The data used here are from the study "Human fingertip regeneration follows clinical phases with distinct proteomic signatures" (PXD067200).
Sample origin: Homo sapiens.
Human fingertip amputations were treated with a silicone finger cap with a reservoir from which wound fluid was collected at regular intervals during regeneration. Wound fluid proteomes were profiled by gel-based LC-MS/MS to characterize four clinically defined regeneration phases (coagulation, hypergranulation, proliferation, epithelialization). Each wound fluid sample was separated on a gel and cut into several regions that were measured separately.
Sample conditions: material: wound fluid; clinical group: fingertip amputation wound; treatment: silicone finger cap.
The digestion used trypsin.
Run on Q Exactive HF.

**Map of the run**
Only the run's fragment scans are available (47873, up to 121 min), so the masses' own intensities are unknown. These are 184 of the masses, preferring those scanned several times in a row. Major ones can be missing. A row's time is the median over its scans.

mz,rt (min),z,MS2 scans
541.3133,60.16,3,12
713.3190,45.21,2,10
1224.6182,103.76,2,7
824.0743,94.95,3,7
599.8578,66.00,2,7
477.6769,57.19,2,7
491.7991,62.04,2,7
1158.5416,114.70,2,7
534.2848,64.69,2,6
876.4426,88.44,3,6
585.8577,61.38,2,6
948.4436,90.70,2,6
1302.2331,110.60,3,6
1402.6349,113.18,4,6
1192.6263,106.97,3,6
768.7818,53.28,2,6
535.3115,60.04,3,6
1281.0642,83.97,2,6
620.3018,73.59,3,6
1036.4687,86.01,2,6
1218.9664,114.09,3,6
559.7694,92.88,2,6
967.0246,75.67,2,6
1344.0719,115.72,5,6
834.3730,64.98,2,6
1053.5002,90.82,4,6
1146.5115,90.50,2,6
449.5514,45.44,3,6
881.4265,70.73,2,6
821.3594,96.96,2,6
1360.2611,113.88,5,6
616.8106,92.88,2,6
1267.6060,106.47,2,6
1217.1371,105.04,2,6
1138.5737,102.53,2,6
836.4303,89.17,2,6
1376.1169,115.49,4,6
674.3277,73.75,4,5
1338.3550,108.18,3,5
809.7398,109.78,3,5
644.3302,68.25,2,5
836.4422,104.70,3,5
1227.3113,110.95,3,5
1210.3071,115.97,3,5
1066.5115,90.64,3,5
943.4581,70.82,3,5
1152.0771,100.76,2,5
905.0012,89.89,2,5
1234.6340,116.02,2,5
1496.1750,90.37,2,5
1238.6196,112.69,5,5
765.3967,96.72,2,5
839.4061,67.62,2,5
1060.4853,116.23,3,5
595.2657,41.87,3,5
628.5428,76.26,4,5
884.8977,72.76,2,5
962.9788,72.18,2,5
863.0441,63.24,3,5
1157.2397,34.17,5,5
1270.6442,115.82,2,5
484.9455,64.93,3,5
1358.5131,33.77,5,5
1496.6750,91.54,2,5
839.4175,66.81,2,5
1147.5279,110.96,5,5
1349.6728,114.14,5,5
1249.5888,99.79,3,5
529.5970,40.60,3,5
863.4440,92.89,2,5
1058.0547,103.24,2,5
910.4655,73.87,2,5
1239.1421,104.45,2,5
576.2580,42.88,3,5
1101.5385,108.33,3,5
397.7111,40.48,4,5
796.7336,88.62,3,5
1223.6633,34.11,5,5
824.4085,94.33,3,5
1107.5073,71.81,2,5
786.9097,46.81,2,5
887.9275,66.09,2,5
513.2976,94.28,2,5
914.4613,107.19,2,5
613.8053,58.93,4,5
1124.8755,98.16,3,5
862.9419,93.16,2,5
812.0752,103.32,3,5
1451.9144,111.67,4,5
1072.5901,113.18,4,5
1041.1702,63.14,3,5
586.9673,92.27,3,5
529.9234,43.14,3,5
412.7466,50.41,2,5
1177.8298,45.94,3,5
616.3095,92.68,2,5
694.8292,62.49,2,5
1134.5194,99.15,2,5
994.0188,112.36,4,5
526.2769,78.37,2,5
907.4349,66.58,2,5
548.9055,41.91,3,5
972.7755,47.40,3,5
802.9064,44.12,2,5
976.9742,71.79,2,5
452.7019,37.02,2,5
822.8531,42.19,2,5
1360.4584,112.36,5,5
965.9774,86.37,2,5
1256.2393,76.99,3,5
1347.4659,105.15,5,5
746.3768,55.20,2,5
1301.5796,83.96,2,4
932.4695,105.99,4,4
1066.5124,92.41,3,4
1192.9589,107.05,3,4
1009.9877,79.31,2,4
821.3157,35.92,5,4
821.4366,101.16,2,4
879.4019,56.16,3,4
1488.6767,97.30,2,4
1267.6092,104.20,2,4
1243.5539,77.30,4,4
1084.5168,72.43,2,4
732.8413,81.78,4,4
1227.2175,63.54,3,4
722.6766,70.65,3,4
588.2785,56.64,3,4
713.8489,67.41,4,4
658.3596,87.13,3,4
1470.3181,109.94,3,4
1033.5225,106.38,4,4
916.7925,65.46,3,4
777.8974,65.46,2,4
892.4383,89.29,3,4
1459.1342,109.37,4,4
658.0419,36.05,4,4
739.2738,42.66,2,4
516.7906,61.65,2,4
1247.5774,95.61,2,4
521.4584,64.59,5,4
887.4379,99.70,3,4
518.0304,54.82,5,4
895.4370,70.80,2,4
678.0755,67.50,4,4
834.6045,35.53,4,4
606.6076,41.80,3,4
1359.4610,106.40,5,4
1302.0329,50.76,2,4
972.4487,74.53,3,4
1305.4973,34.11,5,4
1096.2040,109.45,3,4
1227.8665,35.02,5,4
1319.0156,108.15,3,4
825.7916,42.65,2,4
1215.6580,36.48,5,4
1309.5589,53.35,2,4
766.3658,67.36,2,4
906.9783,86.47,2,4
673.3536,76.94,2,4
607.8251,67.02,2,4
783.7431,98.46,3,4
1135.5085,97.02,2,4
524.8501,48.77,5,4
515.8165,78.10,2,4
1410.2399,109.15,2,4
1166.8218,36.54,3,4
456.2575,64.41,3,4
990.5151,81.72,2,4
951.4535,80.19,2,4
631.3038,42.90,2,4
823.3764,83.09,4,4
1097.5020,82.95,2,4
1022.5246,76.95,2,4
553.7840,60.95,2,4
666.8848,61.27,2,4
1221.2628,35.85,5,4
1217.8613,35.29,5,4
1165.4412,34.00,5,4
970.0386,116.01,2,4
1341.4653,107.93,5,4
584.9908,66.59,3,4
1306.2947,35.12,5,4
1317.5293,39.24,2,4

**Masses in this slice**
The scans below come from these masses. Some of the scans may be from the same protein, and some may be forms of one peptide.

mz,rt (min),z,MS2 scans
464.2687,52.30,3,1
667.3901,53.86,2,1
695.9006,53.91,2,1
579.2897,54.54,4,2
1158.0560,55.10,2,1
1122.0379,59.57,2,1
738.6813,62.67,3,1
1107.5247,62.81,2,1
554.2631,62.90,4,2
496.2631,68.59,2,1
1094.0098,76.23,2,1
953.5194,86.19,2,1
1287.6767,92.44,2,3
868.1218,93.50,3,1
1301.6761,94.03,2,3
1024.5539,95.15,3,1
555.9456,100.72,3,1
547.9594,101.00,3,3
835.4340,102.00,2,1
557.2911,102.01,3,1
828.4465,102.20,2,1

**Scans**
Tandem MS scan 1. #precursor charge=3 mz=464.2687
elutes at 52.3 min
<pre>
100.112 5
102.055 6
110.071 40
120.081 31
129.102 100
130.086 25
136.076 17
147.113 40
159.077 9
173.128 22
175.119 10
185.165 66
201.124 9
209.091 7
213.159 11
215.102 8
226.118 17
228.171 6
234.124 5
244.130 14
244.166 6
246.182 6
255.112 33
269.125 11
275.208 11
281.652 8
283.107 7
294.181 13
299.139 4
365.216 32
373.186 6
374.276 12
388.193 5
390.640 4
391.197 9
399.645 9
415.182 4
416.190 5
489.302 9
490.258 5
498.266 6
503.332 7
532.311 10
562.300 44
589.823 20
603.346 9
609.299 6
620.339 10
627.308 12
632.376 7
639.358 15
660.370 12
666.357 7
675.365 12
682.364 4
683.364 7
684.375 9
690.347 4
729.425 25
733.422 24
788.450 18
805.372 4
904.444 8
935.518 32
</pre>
Peak labels: y1 +K (147.113), y2 +K (275.208), y3 +V (374.276), y4 +D (489.302), y5 +E(cam) (675.365), y6 +L (788.450), y7 +F (935.518), y8++ +K (532.311), y9++ +D (589.823), y10++ +V (639.358), b2 +LV (213.159), b5 +DKF (603.346), y1-H2O (129.102), y1-NH3 (130.086), a2 (185.165), internal-DKF (391.197), internal-LE(cam)D (415.182), immonium F (120.081)
Matches:
- LVDKFLE(cam)DVKK, probability 70%

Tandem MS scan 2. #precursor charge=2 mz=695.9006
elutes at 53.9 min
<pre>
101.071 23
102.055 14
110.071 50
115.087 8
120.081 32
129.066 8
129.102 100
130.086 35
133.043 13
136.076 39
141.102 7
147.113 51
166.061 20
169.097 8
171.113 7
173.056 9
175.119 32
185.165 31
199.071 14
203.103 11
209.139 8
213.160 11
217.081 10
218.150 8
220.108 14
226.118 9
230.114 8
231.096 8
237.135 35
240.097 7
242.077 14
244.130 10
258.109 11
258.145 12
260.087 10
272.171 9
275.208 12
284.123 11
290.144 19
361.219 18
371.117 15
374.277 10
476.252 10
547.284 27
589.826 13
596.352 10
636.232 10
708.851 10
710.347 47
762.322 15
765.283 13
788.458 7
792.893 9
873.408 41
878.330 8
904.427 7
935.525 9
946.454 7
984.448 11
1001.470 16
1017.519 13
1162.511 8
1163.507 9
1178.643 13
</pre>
Peak labels: y1 +K (147.113), y2 +K (275.208), y3 +V (374.277), y6 +LED(cam) (788.458), y7 +F (935.525), y9 +DK (1178.643), y9++ (589.826), b2 +LV (213.160), b8 (1017.519), y1-H2O (129.102), y1-NH3 (130.086), a2 (185.165), immonium E (102.055), immonium F (120.081)
Matches:
- LVDKFLED(cam)VKK, probability 40%
- LVDKFLE(cam)DVKK, probability 35%
Same sequence; the site is what is uncertain.

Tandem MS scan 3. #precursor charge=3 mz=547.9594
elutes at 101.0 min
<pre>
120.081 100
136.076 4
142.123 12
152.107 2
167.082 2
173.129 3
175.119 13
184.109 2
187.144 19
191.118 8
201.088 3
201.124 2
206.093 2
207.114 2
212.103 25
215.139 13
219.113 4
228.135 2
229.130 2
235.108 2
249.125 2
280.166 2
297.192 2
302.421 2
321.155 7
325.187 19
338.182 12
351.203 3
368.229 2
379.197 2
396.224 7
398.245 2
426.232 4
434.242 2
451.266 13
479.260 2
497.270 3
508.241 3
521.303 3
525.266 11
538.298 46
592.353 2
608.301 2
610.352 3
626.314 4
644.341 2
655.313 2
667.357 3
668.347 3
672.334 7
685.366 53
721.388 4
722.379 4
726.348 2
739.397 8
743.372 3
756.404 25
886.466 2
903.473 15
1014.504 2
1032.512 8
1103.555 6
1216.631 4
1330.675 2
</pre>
Peak labels: y1 +R (175.119), y2 +Y (338.182), y3 +L (451.266), y4 +S (538.298), y5 +F (685.366), y6 +A (756.404), y7 +F (903.473), y8 +E (1032.512), y9 +A (1103.555), y10 +L (1216.631), y11 +N (1330.675), b2 +IT (215.139), b4 +PN (426.232), b6 +LA (610.352), b7 +E (739.397), b8 +F (886.466), y2-NH3 (321.155), y3-NH3 (434.242), y5-H2O (667.357), y5-NH3 (668.347), y8-H2O (1014.504), y8-NH3++ (508.241), b5-H2O (521.303), b7-H2O (721.388), a2 (187.144), internal-SL-CO (173.129), internal-PN-CO (184.109), internal-FA-CO (191.118), internal-AE (201.088), internal-SL (201.124), internal-FS-CO (207.114), internal-PN (212.103), internal-FA (219.113), internal-NL (228.135), internal-FS (235.108), internal-PNL (325.187), internal-PNLA (396.224), internal-PNLAE (525.266), internal-PNLAEF (672.334), immonium F (120.081), immonium Y (136.076)
Matches:
- ITPNLAEFAFSLYR, probability 99%

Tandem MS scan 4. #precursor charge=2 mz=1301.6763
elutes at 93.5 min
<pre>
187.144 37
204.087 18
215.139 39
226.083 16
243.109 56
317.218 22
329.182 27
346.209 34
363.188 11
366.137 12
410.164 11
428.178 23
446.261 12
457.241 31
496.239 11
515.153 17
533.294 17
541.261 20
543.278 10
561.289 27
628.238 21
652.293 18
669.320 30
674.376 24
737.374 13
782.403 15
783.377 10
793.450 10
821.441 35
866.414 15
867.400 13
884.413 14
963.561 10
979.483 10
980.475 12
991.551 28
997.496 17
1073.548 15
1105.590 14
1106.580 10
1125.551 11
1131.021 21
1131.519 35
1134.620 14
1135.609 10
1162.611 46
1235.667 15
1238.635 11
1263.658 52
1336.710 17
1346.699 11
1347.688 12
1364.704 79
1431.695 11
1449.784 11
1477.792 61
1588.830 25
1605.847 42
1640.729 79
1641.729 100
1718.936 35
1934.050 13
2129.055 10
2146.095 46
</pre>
Peak labels: y3 +GLK (317.218), y4 +E (446.261), y5 +S(fo) (561.289), y6 +L (674.376), y7 +F (821.441), y9 +GL (991.551), y10 +N (1105.590), y11 +G (1162.611), y12 +T (1263.658), y13 +T (1364.704), y14 +L (1477.792), y15 +Q (1605.847), y16 +L (1718.936), y20 (2146.095), y20++ (1073.548), b2 +TL (215.139), b3 +N (329.182), b4 +Q (457.241), b6 +PD (669.320), b8 +SQ (884.413), b9 +L (997.496), b10 +Q (1125.551), b11 +L (1238.635), y5-H2O (543.278), y13-H2O (1346.699), y13-NH3 (1347.688), y15-NH3 (1588.830), b6-NH3 (652.293), b9-H2O (979.483), b9-NH3 (980.475), a2 (187.144), internal-NQ (243.109), internal-QPDS (428.178), internal-PDSQL (541.261)
Matches:
- TLNQPDSQLQLTTGNGLFLS(fo)EGLK, probability 90%

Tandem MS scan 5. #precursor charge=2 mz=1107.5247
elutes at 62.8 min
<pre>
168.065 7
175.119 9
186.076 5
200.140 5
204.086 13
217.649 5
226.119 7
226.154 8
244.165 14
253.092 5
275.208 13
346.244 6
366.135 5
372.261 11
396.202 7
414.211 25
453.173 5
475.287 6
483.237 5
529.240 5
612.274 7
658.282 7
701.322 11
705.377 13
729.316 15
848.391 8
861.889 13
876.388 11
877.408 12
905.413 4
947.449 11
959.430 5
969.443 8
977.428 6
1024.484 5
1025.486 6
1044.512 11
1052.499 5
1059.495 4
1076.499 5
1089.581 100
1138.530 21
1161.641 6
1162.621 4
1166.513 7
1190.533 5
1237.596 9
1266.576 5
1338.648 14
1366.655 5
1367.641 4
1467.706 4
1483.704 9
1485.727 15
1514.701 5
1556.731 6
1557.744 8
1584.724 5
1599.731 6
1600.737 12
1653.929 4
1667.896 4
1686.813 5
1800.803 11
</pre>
Peak labels: y2 +KK (275.208), y3 +A (346.244), y4 +E (475.287), y6 +TE (705.377), y8 +GD (877.408), y9 +F (1024.484), y10 +N (1138.530), y11 +V (1237.596), y12 +T (1338.648), y13 +F (1485.727), y14 +A (1556.731), y16 +S(fo)E (1800.803), y17++ +H (969.443), b3 +LYH (414.211), b4 +S(fo) (529.240), b5 +E (658.282), b6 +A (729.316), b7 +F (876.388), b8 +T (977.428), b9 +V (1076.499), b10 +N (1190.533), y13-H2O (1467.706), b3-H2O (396.202), b8-H2O (959.430), a6 (701.322), a7 (848.391), internal-HS(fo)EA (453.173), y9 isotope (1025.486), y14 isotope (1557.744)
Matches:
- LYHS(fo)EAFTVNFGDTEEAKK, probability 90%

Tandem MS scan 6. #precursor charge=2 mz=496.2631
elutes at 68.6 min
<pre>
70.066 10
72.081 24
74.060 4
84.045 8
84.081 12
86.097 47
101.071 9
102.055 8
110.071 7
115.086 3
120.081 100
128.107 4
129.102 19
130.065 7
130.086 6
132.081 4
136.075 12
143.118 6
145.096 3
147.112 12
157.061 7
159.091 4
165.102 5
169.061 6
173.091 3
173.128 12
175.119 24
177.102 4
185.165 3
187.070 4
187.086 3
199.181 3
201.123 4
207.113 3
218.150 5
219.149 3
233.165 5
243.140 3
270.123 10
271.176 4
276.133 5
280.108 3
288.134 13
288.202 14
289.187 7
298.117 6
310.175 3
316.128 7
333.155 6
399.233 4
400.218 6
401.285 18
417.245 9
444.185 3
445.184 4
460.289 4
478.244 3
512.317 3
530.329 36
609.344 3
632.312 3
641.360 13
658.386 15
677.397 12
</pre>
Peak labels: y1 +R (175.119), y2 +L (288.202), y3 +L (401.285), y4 +E (530.329), y5 +Q (658.386), b2 +EG (187.070), y2-NH3 (271.176), y4-H2O (512.317), y5-NH3 (641.360), b2-H2O (169.061), b3-H2O (316.128), b4-H2O (444.185), a1 (102.055), internal-FQ (276.133), internal-GFQ (333.155), immonium E-H2O (84.045), immonium L/I (86.097), immonium Q (101.071), immonium F (120.081)
Matches:
- EGFQELLR, probability 99%

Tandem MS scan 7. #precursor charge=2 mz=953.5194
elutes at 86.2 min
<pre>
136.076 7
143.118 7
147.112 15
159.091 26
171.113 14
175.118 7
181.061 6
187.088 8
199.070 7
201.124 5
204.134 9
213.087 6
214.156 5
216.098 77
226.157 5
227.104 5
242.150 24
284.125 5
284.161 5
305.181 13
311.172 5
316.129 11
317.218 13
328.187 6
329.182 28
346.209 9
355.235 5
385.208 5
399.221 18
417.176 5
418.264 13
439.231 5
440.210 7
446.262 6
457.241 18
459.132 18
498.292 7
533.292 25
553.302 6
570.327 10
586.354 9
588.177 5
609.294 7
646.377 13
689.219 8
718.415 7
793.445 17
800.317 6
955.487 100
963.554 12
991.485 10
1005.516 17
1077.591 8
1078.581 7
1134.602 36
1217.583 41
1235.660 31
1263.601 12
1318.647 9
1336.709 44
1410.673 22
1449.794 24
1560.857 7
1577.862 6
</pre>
Against scan 4, this peptide measures about 696.31 Da lighter. Recurring here: that scan's y3 and y4. Moved by the same mass: scan 4's y20 to 1449.794 (y14 here).
Peak labels: y1 +K (147.112), y3 +GL (317.218), y4 +E (446.262), y5 +S (533.292), y6 +L (646.377), y7 +F (793.445), y9 +GL (963.554), y10 +N (1077.591), y12 +TG (1235.660), y13 +T (1336.709), y14 +L (1449.794), y15 +Q (1577.862), b2 +SQ (216.098), b3 +L (329.182), b4 +Q (457.241), b5 +L (570.327), b2-NH3 (199.070), b3-H2O (311.172), b4-H2O (439.231), b4-NH3 (440.210), b5-NH3 (553.302), internal-GL-CO (143.118), internal-GL (171.113), internal-LS (201.124), internal-QL-CO (214.156), internal-QL (242.150), internal-LQL (355.235)
Matches:
- SQLQLTTGNGLFLSEGLK, probability 99%

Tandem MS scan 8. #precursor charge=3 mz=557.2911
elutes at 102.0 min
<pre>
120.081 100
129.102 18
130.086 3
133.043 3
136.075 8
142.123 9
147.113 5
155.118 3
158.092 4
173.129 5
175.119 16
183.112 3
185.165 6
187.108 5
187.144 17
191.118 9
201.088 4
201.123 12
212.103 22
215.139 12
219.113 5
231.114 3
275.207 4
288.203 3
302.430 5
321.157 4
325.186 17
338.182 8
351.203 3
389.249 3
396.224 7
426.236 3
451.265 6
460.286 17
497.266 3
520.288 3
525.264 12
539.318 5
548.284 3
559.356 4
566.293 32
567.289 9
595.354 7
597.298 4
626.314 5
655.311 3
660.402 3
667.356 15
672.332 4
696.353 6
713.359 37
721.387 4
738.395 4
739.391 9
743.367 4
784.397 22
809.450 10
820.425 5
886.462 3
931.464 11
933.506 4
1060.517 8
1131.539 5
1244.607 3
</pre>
Relative to scan 3, this peptide measures about 28.00 Da heavier. Shared peaks include that scan's b2, b4, b7, b8, y1, y2 and y3. Shifted by that mass: that scan's y4 to 566.293, y5 to 713.359, y6 to 784.397, y7 to 931.464, y8 to 1060.517.
Peak labels: y1 +R (175.119), y2 +Y (338.182), y3 +L (451.265), y4 +S(fo) (566.293), y5 +F (713.359), y6 +A (784.397), y7 +F (931.464), y8 +E (1060.517), y9 +A (1131.539), b2 +IT (215.139), b4 +PN (426.236), b5 +L (539.318), b7 +AE (739.391), b8 +F (886.462), y1-NH3 (158.092), y2-NH3 (321.157), y4-H2O (548.284), b7-H2O (721.387), a2 (187.144), internal-FA-CO (191.118), internal-AE (201.088), internal-PN (212.103), internal-FA (219.113), internal-PNL (325.186), internal-PNLA (396.224), internal-PNLAE (525.264), internal-PNLAEF (672.332), immonium F (120.081), immonium Y (136.075)
Matches:
- ITPNLAEFAFS(fo)LYR, probability 90%

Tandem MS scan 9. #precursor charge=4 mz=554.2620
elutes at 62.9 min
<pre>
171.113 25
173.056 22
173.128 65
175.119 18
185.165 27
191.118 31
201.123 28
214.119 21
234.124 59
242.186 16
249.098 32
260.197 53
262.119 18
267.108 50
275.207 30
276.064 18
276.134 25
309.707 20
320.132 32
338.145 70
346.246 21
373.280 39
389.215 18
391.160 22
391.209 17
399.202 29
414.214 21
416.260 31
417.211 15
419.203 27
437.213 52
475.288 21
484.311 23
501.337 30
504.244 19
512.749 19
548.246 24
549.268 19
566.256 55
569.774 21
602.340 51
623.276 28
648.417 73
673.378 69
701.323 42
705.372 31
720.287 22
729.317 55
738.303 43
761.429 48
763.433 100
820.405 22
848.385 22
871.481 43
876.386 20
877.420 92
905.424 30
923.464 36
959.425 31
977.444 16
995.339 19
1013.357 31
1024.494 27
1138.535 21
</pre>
Same neutral mass as scan 5, in a different charge state and at about the same time. Recurring here: that scan's b8, y2, y3, y4, y6, y8, y9 and y10.
Peak labels: y2 +KK (275.207), y3 +A (346.246), y4 +E (475.288), y6 +TE (705.372), y7 +D (820.405), y8 +G (877.420), y9 +F (1024.494), y9++ (512.749), y10 +N (1138.535), y10++ (569.774), b3 +LYH (414.214), b6 +S(fo)EA (729.317), b7 +F (876.386), b8 +T (977.444), y9-NH3++ (504.244), b8-H2O (959.425), a6 (701.323)
Matches:
- LYHS(fo)EAFTVNFGDTEEAKK, probability 60%
- LYHSEAFT(fo)VNFGDTEEAKK, probability 25%
Same sequence; the site is what is uncertain.

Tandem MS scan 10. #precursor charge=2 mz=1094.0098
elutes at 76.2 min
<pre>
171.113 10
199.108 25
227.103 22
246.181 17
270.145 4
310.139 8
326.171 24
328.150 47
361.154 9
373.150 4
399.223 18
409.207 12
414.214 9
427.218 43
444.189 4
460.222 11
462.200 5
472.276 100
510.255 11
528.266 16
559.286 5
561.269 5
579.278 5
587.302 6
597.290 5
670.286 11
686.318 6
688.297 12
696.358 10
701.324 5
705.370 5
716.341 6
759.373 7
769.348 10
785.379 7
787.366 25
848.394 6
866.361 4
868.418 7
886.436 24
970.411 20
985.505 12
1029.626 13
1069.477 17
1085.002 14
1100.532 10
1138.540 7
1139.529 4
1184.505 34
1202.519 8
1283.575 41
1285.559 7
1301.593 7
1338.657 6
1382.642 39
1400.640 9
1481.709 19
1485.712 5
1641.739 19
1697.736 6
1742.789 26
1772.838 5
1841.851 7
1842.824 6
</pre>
Peak labels: y10 (1138.540), y12 +TV (1338.657), y13 +F (1485.712), y16 +SEA (1772.838), b3 +LYH (414.214), b6 +SEA (701.324), b7 +F (848.394), y5-NH3 (587.302), prec-NH3++ (1085.002)
Matches:
- LYHSEAFTVNFGDTEEAKK isolated at M+1, probability 55%

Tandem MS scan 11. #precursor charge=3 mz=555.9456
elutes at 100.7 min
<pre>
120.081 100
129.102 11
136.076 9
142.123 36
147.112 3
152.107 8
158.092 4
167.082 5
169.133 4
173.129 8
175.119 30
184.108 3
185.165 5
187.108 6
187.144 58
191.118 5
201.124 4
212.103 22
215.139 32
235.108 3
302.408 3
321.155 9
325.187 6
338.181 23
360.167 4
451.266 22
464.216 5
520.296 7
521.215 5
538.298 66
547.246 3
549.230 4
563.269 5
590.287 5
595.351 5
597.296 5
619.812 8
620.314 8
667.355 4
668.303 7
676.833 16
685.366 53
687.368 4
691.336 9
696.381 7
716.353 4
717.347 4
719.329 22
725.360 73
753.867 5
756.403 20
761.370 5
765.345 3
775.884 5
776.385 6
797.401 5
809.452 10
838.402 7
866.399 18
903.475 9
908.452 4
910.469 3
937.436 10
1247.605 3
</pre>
Compared with scan 3, this peptide measures about 23.96 Da heavier. Shared peaks include scan 3's b2, y1, y2, y3, y4, y5, y6 and y7.
Peak labels: y1 +R (175.119), y2 +Y (338.181), y3 +L (451.266), y4 +S (538.298), y5 +F (685.366), y6 +A (756.403), y7 +F (903.475), b2 +IT (215.139), y1-NH3 (158.092), y2-NH3 (321.155), y5-H2O (667.355), y12-H2O++ (717.347), a2 (187.144), internal-SL-CO (173.129), internal-PN-CO (184.108), internal-SL (201.124), internal-PN (212.103), internal-FS (235.108), internal-PNL (325.187), immonium F (120.081), immonium Y (136.076)
Matches:
- ITPNLAEFAFSLYR with an aluminium ion in place of three protons (+23.958 Da) (unlocalised), probability 90%

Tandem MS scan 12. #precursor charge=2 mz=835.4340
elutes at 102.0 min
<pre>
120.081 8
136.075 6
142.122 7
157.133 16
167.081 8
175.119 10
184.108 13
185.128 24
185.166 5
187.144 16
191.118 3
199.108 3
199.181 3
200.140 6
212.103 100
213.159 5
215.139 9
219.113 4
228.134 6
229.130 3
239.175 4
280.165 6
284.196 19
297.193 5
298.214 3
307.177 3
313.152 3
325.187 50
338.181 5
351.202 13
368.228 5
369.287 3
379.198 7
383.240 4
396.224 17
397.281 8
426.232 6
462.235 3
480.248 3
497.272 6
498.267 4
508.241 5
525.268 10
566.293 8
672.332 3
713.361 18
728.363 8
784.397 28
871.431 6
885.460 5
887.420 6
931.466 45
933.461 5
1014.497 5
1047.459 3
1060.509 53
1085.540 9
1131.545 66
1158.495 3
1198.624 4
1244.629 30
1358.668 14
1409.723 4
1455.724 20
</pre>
Same neutral mass as scan 8, in a different charge state and at about the same time. Shared peaks include that scan's y1, y2, y4, y5, y6, y7, y8 and y9.
Peak labels: y1 +R (175.119), y2 +Y (338.181), y4 +S(fo)L (566.293), y5 +F (713.361), y6 +A (784.397), y7 +F (931.466), y8 +E (1060.509), y9 +A (1131.545), y10 +L (1244.629), y11 +N (1358.668), y12 +P (1455.724), y12++ (728.363), b2 +IT (215.139), b4 +PN (426.232), a2 (187.144), a3 (284.196), internal-LA-CO (157.133), internal-PN-CO (184.108), internal-LA (185.128), internal-FA-CO (191.118), internal-TP (199.108), internal-NL-CO (200.140), internal-PN (212.103), internal-FA (219.113), internal-NL (228.134), internal-TPN (313.152), internal-PNL (325.187), internal-PNLA (396.224), internal-PNLAE (525.268), internal-PNLAEF (672.332), immonium F (120.081), immonium Y (136.075)
Matches:
- ITPNLAEFAFS(fo)LYR, probability 85%

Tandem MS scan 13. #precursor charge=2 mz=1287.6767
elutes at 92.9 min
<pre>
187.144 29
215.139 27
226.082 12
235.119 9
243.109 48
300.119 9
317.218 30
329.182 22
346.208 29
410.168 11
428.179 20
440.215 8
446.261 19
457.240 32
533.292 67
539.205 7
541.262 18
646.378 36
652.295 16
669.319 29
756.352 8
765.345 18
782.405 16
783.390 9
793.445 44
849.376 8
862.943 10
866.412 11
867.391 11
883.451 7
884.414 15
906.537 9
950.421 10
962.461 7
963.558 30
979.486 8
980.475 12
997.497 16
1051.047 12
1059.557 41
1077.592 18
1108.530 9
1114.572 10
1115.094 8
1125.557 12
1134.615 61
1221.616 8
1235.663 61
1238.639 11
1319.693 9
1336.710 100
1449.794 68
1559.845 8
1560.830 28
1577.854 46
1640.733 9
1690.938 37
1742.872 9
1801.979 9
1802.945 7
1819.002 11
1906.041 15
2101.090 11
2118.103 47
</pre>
Compared with scan 4, this peptide measures about 28.00 Da lighter. Recurring here: scan 4's b4, b6, b8, b9, b10, b11, y3 and y4. Shifted by that mass: that scan's y5 to 533.292, y6 to 646.378, y7 to 793.445, y9 to 963.558, y10 to 1077.592.
Peak labels: y3 +GLK (317.218), y4 +E (446.261), y5 +S (533.292), y6 +L (646.378), y7 +F (793.445), y8 +L (906.537), y9 +G (963.558), y10 +N (1077.592), y11 +G (1134.615), y12 +T (1235.663), y13 +T (1336.710), y14 +L (1449.794), y15 +Q (1577.854), y16 +L (1690.938), y17 +Q (1819.002), y18 +S (1906.041), y20 +PD (2118.103), y20++ (1059.557), b2 +TL (215.139), b3 +N (329.182), b4 +Q (457.240), b6 +PD (669.319), b7 +S (756.352), b8 +Q (884.414), b9 +L (997.497), b10 +Q (1125.557), b11 +L (1238.639), y13-NH3 (1319.693), y15-H2O (1559.845), y15-NH3 (1560.830), y17-NH3 (1801.979), y20-NH3 (2101.090), y20-NH3++ (1051.047), y21-H2O++ (1114.572), b4-NH3 (440.215), b6-NH3 (652.295), b8-NH3 (867.391), b9-H2O (979.486), b9-NH3 (980.475), b10-NH3 (1108.530), b11-NH3 (1221.616), a2 (187.144), internal-NQ (243.109), internal-PDS (300.119), internal-QPDS (428.179), internal-PDSQL (541.262)
Matches:
- TLNQPDSQLQLTTGNGLFLSEGLK, probability 99%

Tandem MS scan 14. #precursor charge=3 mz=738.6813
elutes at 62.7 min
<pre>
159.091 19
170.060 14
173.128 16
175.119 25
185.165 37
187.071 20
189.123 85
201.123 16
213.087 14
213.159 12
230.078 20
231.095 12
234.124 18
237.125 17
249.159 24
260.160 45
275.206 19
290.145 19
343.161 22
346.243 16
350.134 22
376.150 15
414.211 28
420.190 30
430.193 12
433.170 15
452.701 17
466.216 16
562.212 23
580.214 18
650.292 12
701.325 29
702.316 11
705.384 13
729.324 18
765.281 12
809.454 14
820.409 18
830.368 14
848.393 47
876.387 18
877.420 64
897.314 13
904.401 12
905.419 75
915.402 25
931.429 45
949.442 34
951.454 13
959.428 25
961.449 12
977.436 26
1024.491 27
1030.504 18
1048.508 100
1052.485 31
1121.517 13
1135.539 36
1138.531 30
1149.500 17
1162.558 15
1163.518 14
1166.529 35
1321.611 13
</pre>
Peak labels: none made
Matches: no reliable match

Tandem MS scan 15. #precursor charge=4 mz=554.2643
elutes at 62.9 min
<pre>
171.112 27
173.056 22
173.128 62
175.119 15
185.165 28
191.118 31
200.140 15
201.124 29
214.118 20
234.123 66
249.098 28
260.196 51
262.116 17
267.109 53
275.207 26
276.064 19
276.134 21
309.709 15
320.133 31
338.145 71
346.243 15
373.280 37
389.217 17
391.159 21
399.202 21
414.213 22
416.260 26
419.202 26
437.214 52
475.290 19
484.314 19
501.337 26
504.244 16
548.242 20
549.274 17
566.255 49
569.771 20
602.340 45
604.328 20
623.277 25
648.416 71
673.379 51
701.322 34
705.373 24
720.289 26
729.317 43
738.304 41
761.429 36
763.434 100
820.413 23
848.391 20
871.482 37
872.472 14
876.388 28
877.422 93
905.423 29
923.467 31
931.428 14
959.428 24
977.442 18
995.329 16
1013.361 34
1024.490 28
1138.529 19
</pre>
The same neutral mass as scan 5, in a different charge state and at about the same time. Recurring here: that scan's b8, y2, y3, y4, y6, y8, y9 and y10.
Peak labels: y2 +KK (275.207), y3 +A (346.243), y4 +E (475.290), y5 +E (604.328), y6 +T (705.373), y7 +D (820.413), y8 +G (877.422), y9 +F (1024.490), y10 +N (1138.529), y10++ (569.771), b3 +LYH (414.213), b6 +S(fo)EA (729.317), b7 +F (876.388), b8 +T (977.442), y9-NH3++ (504.244), b8-H2O (959.428), a6 (701.322), a7 (848.391)
Matches:
- LYHS(fo)EAFTVNFGDTEEAKK, probability 70%
- LYHSEAFT(fo)VNFGDTEEAKK, probability 15%
Same sequence; the site is what is uncertain.

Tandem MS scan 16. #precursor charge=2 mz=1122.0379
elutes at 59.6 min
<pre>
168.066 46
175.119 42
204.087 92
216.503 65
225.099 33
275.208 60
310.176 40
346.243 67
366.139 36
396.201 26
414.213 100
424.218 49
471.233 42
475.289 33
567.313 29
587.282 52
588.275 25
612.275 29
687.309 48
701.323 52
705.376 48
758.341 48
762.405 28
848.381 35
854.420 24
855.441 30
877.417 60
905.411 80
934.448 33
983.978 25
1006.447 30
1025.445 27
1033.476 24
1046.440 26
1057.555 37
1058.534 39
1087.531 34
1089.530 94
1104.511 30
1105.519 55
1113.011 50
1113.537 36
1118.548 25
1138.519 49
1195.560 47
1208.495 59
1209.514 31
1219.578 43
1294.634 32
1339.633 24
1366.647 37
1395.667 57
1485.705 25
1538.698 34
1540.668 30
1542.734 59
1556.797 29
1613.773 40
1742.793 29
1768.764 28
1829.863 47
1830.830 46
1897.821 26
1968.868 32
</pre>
Against scan 5, this peptide measures about 29.03 Da heavier. Shared peaks include scan 5's b3, y2, y3, y4 and y6. Shifted by that mass, divided by the ion's charge: that scan's y16 to 1829.863, y17++ to 983.978.
Peak labels: y2 +KK (275.208), y3 +A (346.243), y4 +E (475.289), y6 +TE (705.376), y7 +D(cam) (877.417), y8 +G (934.448), y10 +NF (1195.560), y11 +V (1294.634), y12 +T (1395.667), y13 +F (1542.734), y14 +A (1613.773), y15 +E (1742.793), y16 +S (1829.863), y17++ +H (983.978), b3 +LYH (414.213), b6 +SEA (701.323), b7 +F (848.381), b12 (1366.647), b13 +D(cam) (1538.698), b15 +TE (1768.764), b16 +E (1897.821), b17 +A (1968.868), b3-H2O (396.201), b5-H2O (612.275), prec-H2O++ (1113.011), prec-NH3++ (1113.537), internal-HS (225.099)
Matches:
- LYHSEAFTVNFGD(cam)TEEAKK, probability 55%

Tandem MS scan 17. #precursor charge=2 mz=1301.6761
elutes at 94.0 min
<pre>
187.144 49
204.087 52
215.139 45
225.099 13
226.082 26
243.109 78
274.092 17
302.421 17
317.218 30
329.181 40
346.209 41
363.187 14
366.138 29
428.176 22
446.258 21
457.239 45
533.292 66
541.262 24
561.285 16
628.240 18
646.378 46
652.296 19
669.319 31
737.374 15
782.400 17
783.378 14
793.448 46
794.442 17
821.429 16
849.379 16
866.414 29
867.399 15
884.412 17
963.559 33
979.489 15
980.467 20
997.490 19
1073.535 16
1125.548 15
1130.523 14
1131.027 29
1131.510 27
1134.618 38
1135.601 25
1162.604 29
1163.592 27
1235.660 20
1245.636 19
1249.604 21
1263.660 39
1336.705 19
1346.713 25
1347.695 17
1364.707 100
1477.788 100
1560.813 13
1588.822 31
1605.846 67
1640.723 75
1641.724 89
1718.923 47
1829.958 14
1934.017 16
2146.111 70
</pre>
Same precursor as scan 4. A modification may sit on another residue here, which would move the fragments between the two sites. The peaks in common include scan 4's y4, y12, y13, y14, y15, y16, y20 and y20++.
Peak labels: y3 +GLK (317.218), y4 +E (446.258), y5 +S (533.292), y6 +L (646.378), y7 +F (793.448), y9 +GL (963.559), y11 +GN (1134.618), y12 +T(fo) (1263.660), y13 +T (1364.707), y14 +L (1477.788), y15 +Q (1605.846), y16 +L (1718.923), y18 +SQ (1934.017), y20 +PD (2146.111), y20++ (1073.535), b2 +TL (215.139), b3 +N (329.181), b4 +Q (457.239), b6 +PD (669.319), b8 +SQ (884.412), b9 +L (997.490), b10 +Q (1125.548), y12-H2O (1245.636), y13-H2O (1346.713), y13-NH3 (1347.695), y15-NH3 (1588.822), y17-NH3 (1829.958), b6-NH3 (652.296), b8-H2O (866.414), b8-NH3 (867.399), b9-H2O (979.489), b9-NH3 (980.467), a2 (187.144), internal-NQ (243.109), internal-QPDS (428.176), internal-PDSQL (541.262)
Matches:
- TLNQPDSQLQLTT(fo)GNGLFLSEGLK, probability 60%
- TLNQPDSQLQLT(fo)TGNGLFLSEGLK, probability 25%
Same sequence; the site is what is uncertain.

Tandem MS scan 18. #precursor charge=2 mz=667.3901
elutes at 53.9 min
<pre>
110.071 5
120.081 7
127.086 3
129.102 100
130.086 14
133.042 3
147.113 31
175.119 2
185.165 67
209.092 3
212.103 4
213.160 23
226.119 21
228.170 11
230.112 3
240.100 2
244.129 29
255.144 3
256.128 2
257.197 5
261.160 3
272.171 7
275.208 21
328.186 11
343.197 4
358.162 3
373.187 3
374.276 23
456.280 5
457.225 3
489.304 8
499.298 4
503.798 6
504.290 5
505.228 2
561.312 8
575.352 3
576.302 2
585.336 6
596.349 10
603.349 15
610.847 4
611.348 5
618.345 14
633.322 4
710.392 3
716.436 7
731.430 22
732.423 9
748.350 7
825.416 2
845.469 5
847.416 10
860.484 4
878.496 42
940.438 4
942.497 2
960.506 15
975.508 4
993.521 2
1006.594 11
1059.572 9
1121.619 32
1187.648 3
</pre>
Peak labels: y1 +K (147.113), y2 +K (275.208), y3 +V (374.276), y4 +D (489.304), y5 +E (618.345), y6 +L (731.430), y7 +F (878.496), y8 +K (1006.594), y8++ (503.798), y9 +D (1121.619), y9++ (561.312), y10++ +V (610.847), b2 +LV (213.160), b3 +D (328.186), b4 +K (456.280), b5 +F (603.349), b6 +L (716.436), b7 +E (845.469), b8 +D (960.506), b9 +V (1059.572), y1-H2O (129.102), y1-NH3 (130.086), y2-H2O (257.197), y7-H2O (860.484), b5-H2O (585.336), b8-H2O (942.497), a2 (185.165), a5 (575.352), internal-VK (228.170), internal-DK (244.129), internal-FL (261.160), internal-VDK (343.197), internal-LED (358.162), internal-LEDV (457.225), internal-FLED (505.228), immonium F (120.081), y10++ isotope (611.348)
Matches:
- LVDKFLEDVKK, probability 99%

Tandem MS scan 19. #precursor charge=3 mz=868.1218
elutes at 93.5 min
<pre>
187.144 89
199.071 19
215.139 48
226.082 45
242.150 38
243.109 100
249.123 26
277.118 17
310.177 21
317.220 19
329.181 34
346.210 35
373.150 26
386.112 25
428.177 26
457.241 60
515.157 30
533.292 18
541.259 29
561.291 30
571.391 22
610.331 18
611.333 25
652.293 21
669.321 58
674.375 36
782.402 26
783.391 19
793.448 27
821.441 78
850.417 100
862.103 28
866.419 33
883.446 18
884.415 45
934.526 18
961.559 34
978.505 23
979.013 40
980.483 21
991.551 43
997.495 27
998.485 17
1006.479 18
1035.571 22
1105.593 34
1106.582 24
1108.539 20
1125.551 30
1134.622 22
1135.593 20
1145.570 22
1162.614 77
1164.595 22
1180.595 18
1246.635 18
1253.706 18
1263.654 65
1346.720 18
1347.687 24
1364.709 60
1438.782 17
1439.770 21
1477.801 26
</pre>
Same neutral mass as scan 4, at another charge and at about the same time. Recurring here: scan 4's y6, y7, y9, y10, y11, y12, y13 and y14.
Peak labels: y3 +GLK (317.220), y5 +S(fo)E (561.291), y6 +L (674.375), y7 +F (821.441), y8 +L (934.526), y9 +G (991.551), y10 +N (1105.593), y11 +G (1162.614), y12 +T (1263.654), y13 +T (1364.709), y14 +L (1477.801), b2 +TL (215.139), b3 +N (329.181), b4 +Q (457.241), b6 +PD (669.321), b8 +SQ (884.415), b9 +L (997.495), b10 +Q (1125.551), y11-NH3 (1145.570), y12-NH3 (1246.635), y13-NH3 (1347.687), b6-NH3 (652.293), b9-NH3 (980.483), b10-NH3 (1108.539), a2 (187.144), prec-H2O+++ (862.103), internal-QL (242.150), internal-NQ (243.109), internal-QPDS (428.177), internal-PDSQL (541.259)
Matches:
- TLNQPDSQLQLTTGNGLFLS(fo)EGLK, probability 85%

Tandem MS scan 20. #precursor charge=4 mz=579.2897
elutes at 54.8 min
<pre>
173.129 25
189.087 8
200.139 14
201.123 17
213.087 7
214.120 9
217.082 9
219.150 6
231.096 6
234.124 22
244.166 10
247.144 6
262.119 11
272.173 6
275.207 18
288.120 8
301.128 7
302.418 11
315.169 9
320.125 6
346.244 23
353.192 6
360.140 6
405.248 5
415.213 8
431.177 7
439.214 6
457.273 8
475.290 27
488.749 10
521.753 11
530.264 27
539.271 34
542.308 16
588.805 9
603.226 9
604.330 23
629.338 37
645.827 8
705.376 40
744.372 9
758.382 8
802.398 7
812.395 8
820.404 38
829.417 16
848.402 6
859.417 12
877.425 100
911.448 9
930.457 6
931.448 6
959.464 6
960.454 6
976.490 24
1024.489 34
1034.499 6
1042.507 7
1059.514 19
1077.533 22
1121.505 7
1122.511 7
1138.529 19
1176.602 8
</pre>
Compared with scan 5, the neutral mass is about 100.09 Da heavier. The peaks in common include that scan's y2, y3, y4, y6, y8, y9 and y10. Moved by the same mass: scan 5's b4 to 629.338 (b5 here), b5 to 758.382 (b6 here), b6 to 829.417 (b7 here), b7 to 976.490 (b8 here), b8 to 1077.533 (b9 here).
Peak labels: y2 +KK (275.207), y3 +A (346.244), y4 +E (475.290), y5 +E (604.330), y6 +T (705.376), y6++ (353.192), y7 +D (820.404), y8 +G (877.425), y8++ (439.214), y9 +F (1024.489), y10 +N (1138.529), b3 +KLY (405.248), b4 +H (542.308), b5 +S (629.338), b6 +E (758.382), b7 +A (829.417), b7++ (415.213), b8 +F (976.490), b8++ (488.749), b9 +T (1077.533), b9++ (539.271), b10 +V (1176.602), b10++ (588.805), b11++ +N (645.827), y4-H2O (457.273), y7-H2O (802.398), y8-H2O (859.417), y10-NH3 (1121.505), b7-NH3 (812.395), b8-NH3 (959.464), b9-H2O (1059.514), b9-H2O++ (530.264), internal-TV-CO (173.129), internal-SE-CO (189.087), internal-AK (200.139), internal-TV (201.123), internal-TE-H2O (213.087), internal-VN (214.120), internal-SE (217.082), internal-TE (231.096), internal-NF-CO (234.124), internal-NF (262.119), internal-SEA (288.120), internal-YH (301.128), internal-FGD (320.125), internal-TEE (360.140), internal-TEEA (431.177), y10-NH3 isotope (1122.511)
Matches:
- KLYHSEAFTVNFGDTEEAKK, probability 99%

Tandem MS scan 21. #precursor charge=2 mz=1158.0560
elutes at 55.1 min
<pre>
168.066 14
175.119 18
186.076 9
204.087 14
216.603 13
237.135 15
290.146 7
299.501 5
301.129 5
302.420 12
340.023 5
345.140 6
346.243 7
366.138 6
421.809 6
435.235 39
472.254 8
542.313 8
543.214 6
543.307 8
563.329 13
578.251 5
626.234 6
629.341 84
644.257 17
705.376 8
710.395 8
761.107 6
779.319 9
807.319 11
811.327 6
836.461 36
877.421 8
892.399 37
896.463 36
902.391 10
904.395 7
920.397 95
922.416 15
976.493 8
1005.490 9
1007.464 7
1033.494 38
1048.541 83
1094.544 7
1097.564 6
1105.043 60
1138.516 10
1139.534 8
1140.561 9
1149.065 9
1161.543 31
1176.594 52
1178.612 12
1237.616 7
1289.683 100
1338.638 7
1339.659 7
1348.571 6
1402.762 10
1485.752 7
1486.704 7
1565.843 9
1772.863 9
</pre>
Peak labels: y3 +AKK (346.243), y6 +TEE (705.376), y8 +GD (877.421), y10 +N(deam)F (1139.534), y12 +TV (1339.659), y13 +F (1486.704), b4 (542.313), b5 +S (629.341), b8 +EAF (976.493), b10 +TV (1176.594), y9-NH3 (1007.464), prec-H2O++ (1149.065)
Matches:
- KLYHSEAFTVN(deam)FGDTEEAKK, probability 40%

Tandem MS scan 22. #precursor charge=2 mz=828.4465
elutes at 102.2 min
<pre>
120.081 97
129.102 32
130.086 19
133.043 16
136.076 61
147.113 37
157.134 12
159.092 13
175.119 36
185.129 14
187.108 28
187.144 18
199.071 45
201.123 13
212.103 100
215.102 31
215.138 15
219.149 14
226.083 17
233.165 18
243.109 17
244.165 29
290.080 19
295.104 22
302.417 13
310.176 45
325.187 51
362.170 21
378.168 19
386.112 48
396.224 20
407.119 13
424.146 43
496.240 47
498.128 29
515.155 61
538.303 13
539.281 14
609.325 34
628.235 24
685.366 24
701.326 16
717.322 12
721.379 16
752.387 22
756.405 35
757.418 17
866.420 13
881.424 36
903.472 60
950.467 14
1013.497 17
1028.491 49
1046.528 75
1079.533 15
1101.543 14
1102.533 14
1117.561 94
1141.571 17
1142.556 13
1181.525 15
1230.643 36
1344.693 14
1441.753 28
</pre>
Against scan 3, the neutral mass is about 14.02 Da heavier. The peaks in common include that scan's b2, y1, y4, y5, y6 and y7. Shifted by that mass: scan 3's y8 to 1046.528, y9 to 1117.561, y10 to 1230.643, y11 to 1344.693.
Peak labels: y1 +R (175.119), y4 +SLY (538.303), y5 +F (685.366), y6 +A (756.405), y7 +F (903.472), y8 +E(me) (1046.528), y9 +A (1117.561), y10 +L (1230.643), y11 +N (1344.693), y12 +P (1441.753), y12++ (721.379), b2 +IT (215.138), b10-NH3 (1101.543), a2 (187.144), internal-PNL (325.187), internal-AE(me)F (362.170), internal-PNLA (396.224), internal-PNLAE(me) (539.281), immonium F (120.081), immonium Y (136.076)
Matches:
- ITPNLAE(me)FAFSLYR, probability 90%

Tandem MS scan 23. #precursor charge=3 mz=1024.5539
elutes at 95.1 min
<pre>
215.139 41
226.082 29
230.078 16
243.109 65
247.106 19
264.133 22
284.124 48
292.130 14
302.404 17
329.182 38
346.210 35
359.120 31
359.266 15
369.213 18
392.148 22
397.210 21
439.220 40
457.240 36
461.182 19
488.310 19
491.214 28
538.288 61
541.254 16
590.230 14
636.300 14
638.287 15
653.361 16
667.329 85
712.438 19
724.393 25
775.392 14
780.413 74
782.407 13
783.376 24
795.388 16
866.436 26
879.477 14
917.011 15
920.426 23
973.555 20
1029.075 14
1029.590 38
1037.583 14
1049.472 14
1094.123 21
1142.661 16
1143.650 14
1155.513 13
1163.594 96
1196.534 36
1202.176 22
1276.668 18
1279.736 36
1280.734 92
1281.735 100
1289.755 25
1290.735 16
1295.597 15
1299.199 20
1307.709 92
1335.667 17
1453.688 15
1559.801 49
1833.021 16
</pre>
Peak labels: none made
Matches: unassigned

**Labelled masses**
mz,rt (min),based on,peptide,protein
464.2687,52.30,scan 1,LVDKFLE(cam)DVKK (uncertain),"SERPINA1, if the peptide is right"
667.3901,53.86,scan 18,LVDKFLEDVKK,SERPINA1
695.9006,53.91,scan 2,LVDKFLED(cam)VKK (only a guess),"SERPINA1, if the peptide is right"
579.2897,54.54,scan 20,KLYHSEAFTVNFGDTEEAKK,SERPINA1
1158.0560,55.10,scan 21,KLYHSEAFTVN(deam)FGDTEEAKK (only a guess),"SERPINA1, if the peptide is right"
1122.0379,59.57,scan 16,LYHSEAFTVNFGD(cam)TEEAKK (uncertain),"SERPINA1, if the peptide is right"
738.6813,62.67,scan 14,no label,-
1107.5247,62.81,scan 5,LYHS(fo)EAFTVNFGDTEEAKK,SERPINA1
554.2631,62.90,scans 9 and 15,LYHS(fo)EAFTVNFGDTEEAKK (site uncertain),SERPINA1
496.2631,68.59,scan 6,EGFQELLR,SERPINA1
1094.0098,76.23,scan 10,LYHSEAFTVNFGDTEEAKK isolated at M+1 (uncertain),"SERPINA1, if the peptide is right"
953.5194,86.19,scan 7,SQLQLTTGNGLFLSEGLK,SERPINA1
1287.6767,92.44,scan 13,TLNQPDSQLQLTTGNGLFLSEGLK,SERPINA1
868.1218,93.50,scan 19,TLNQPDSQLQLTTGNGLFLS(fo)EGLK,SERPINA1
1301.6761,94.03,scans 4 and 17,TLNQPDSQLQLTTGNGLFLS(fo)EGLK,SERPINA1
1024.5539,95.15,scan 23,no label,-
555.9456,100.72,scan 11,"ITPNLAEFAFSLYR and an aluminium ion in place of three protons (+23.958 Da), position not fixed by the fragments",SERPINA1
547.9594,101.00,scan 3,ITPNLAEFAFSLYR,SERPINA1
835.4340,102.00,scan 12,ITPNLAEFAFS(fo)LYR,SERPINA1
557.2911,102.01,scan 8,ITPNLAEFAFS(fo)LYR,SERPINA1
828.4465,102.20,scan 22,ITPNLAE(me)FAFSLYR,SERPINA1

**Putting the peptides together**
- Scans 3, 4, 5, 6, 7, 8, 9, 11, 12, 13, 15, 17, 18, 19, 20 and 22: 7 peptides of Alpha-1-antitrypsin (SERPINA1, P01009). These scans cover residues 50-63 and 118-179 of its 418 residues. Scans 1, 2, 10, 16 and 21 may belong here too.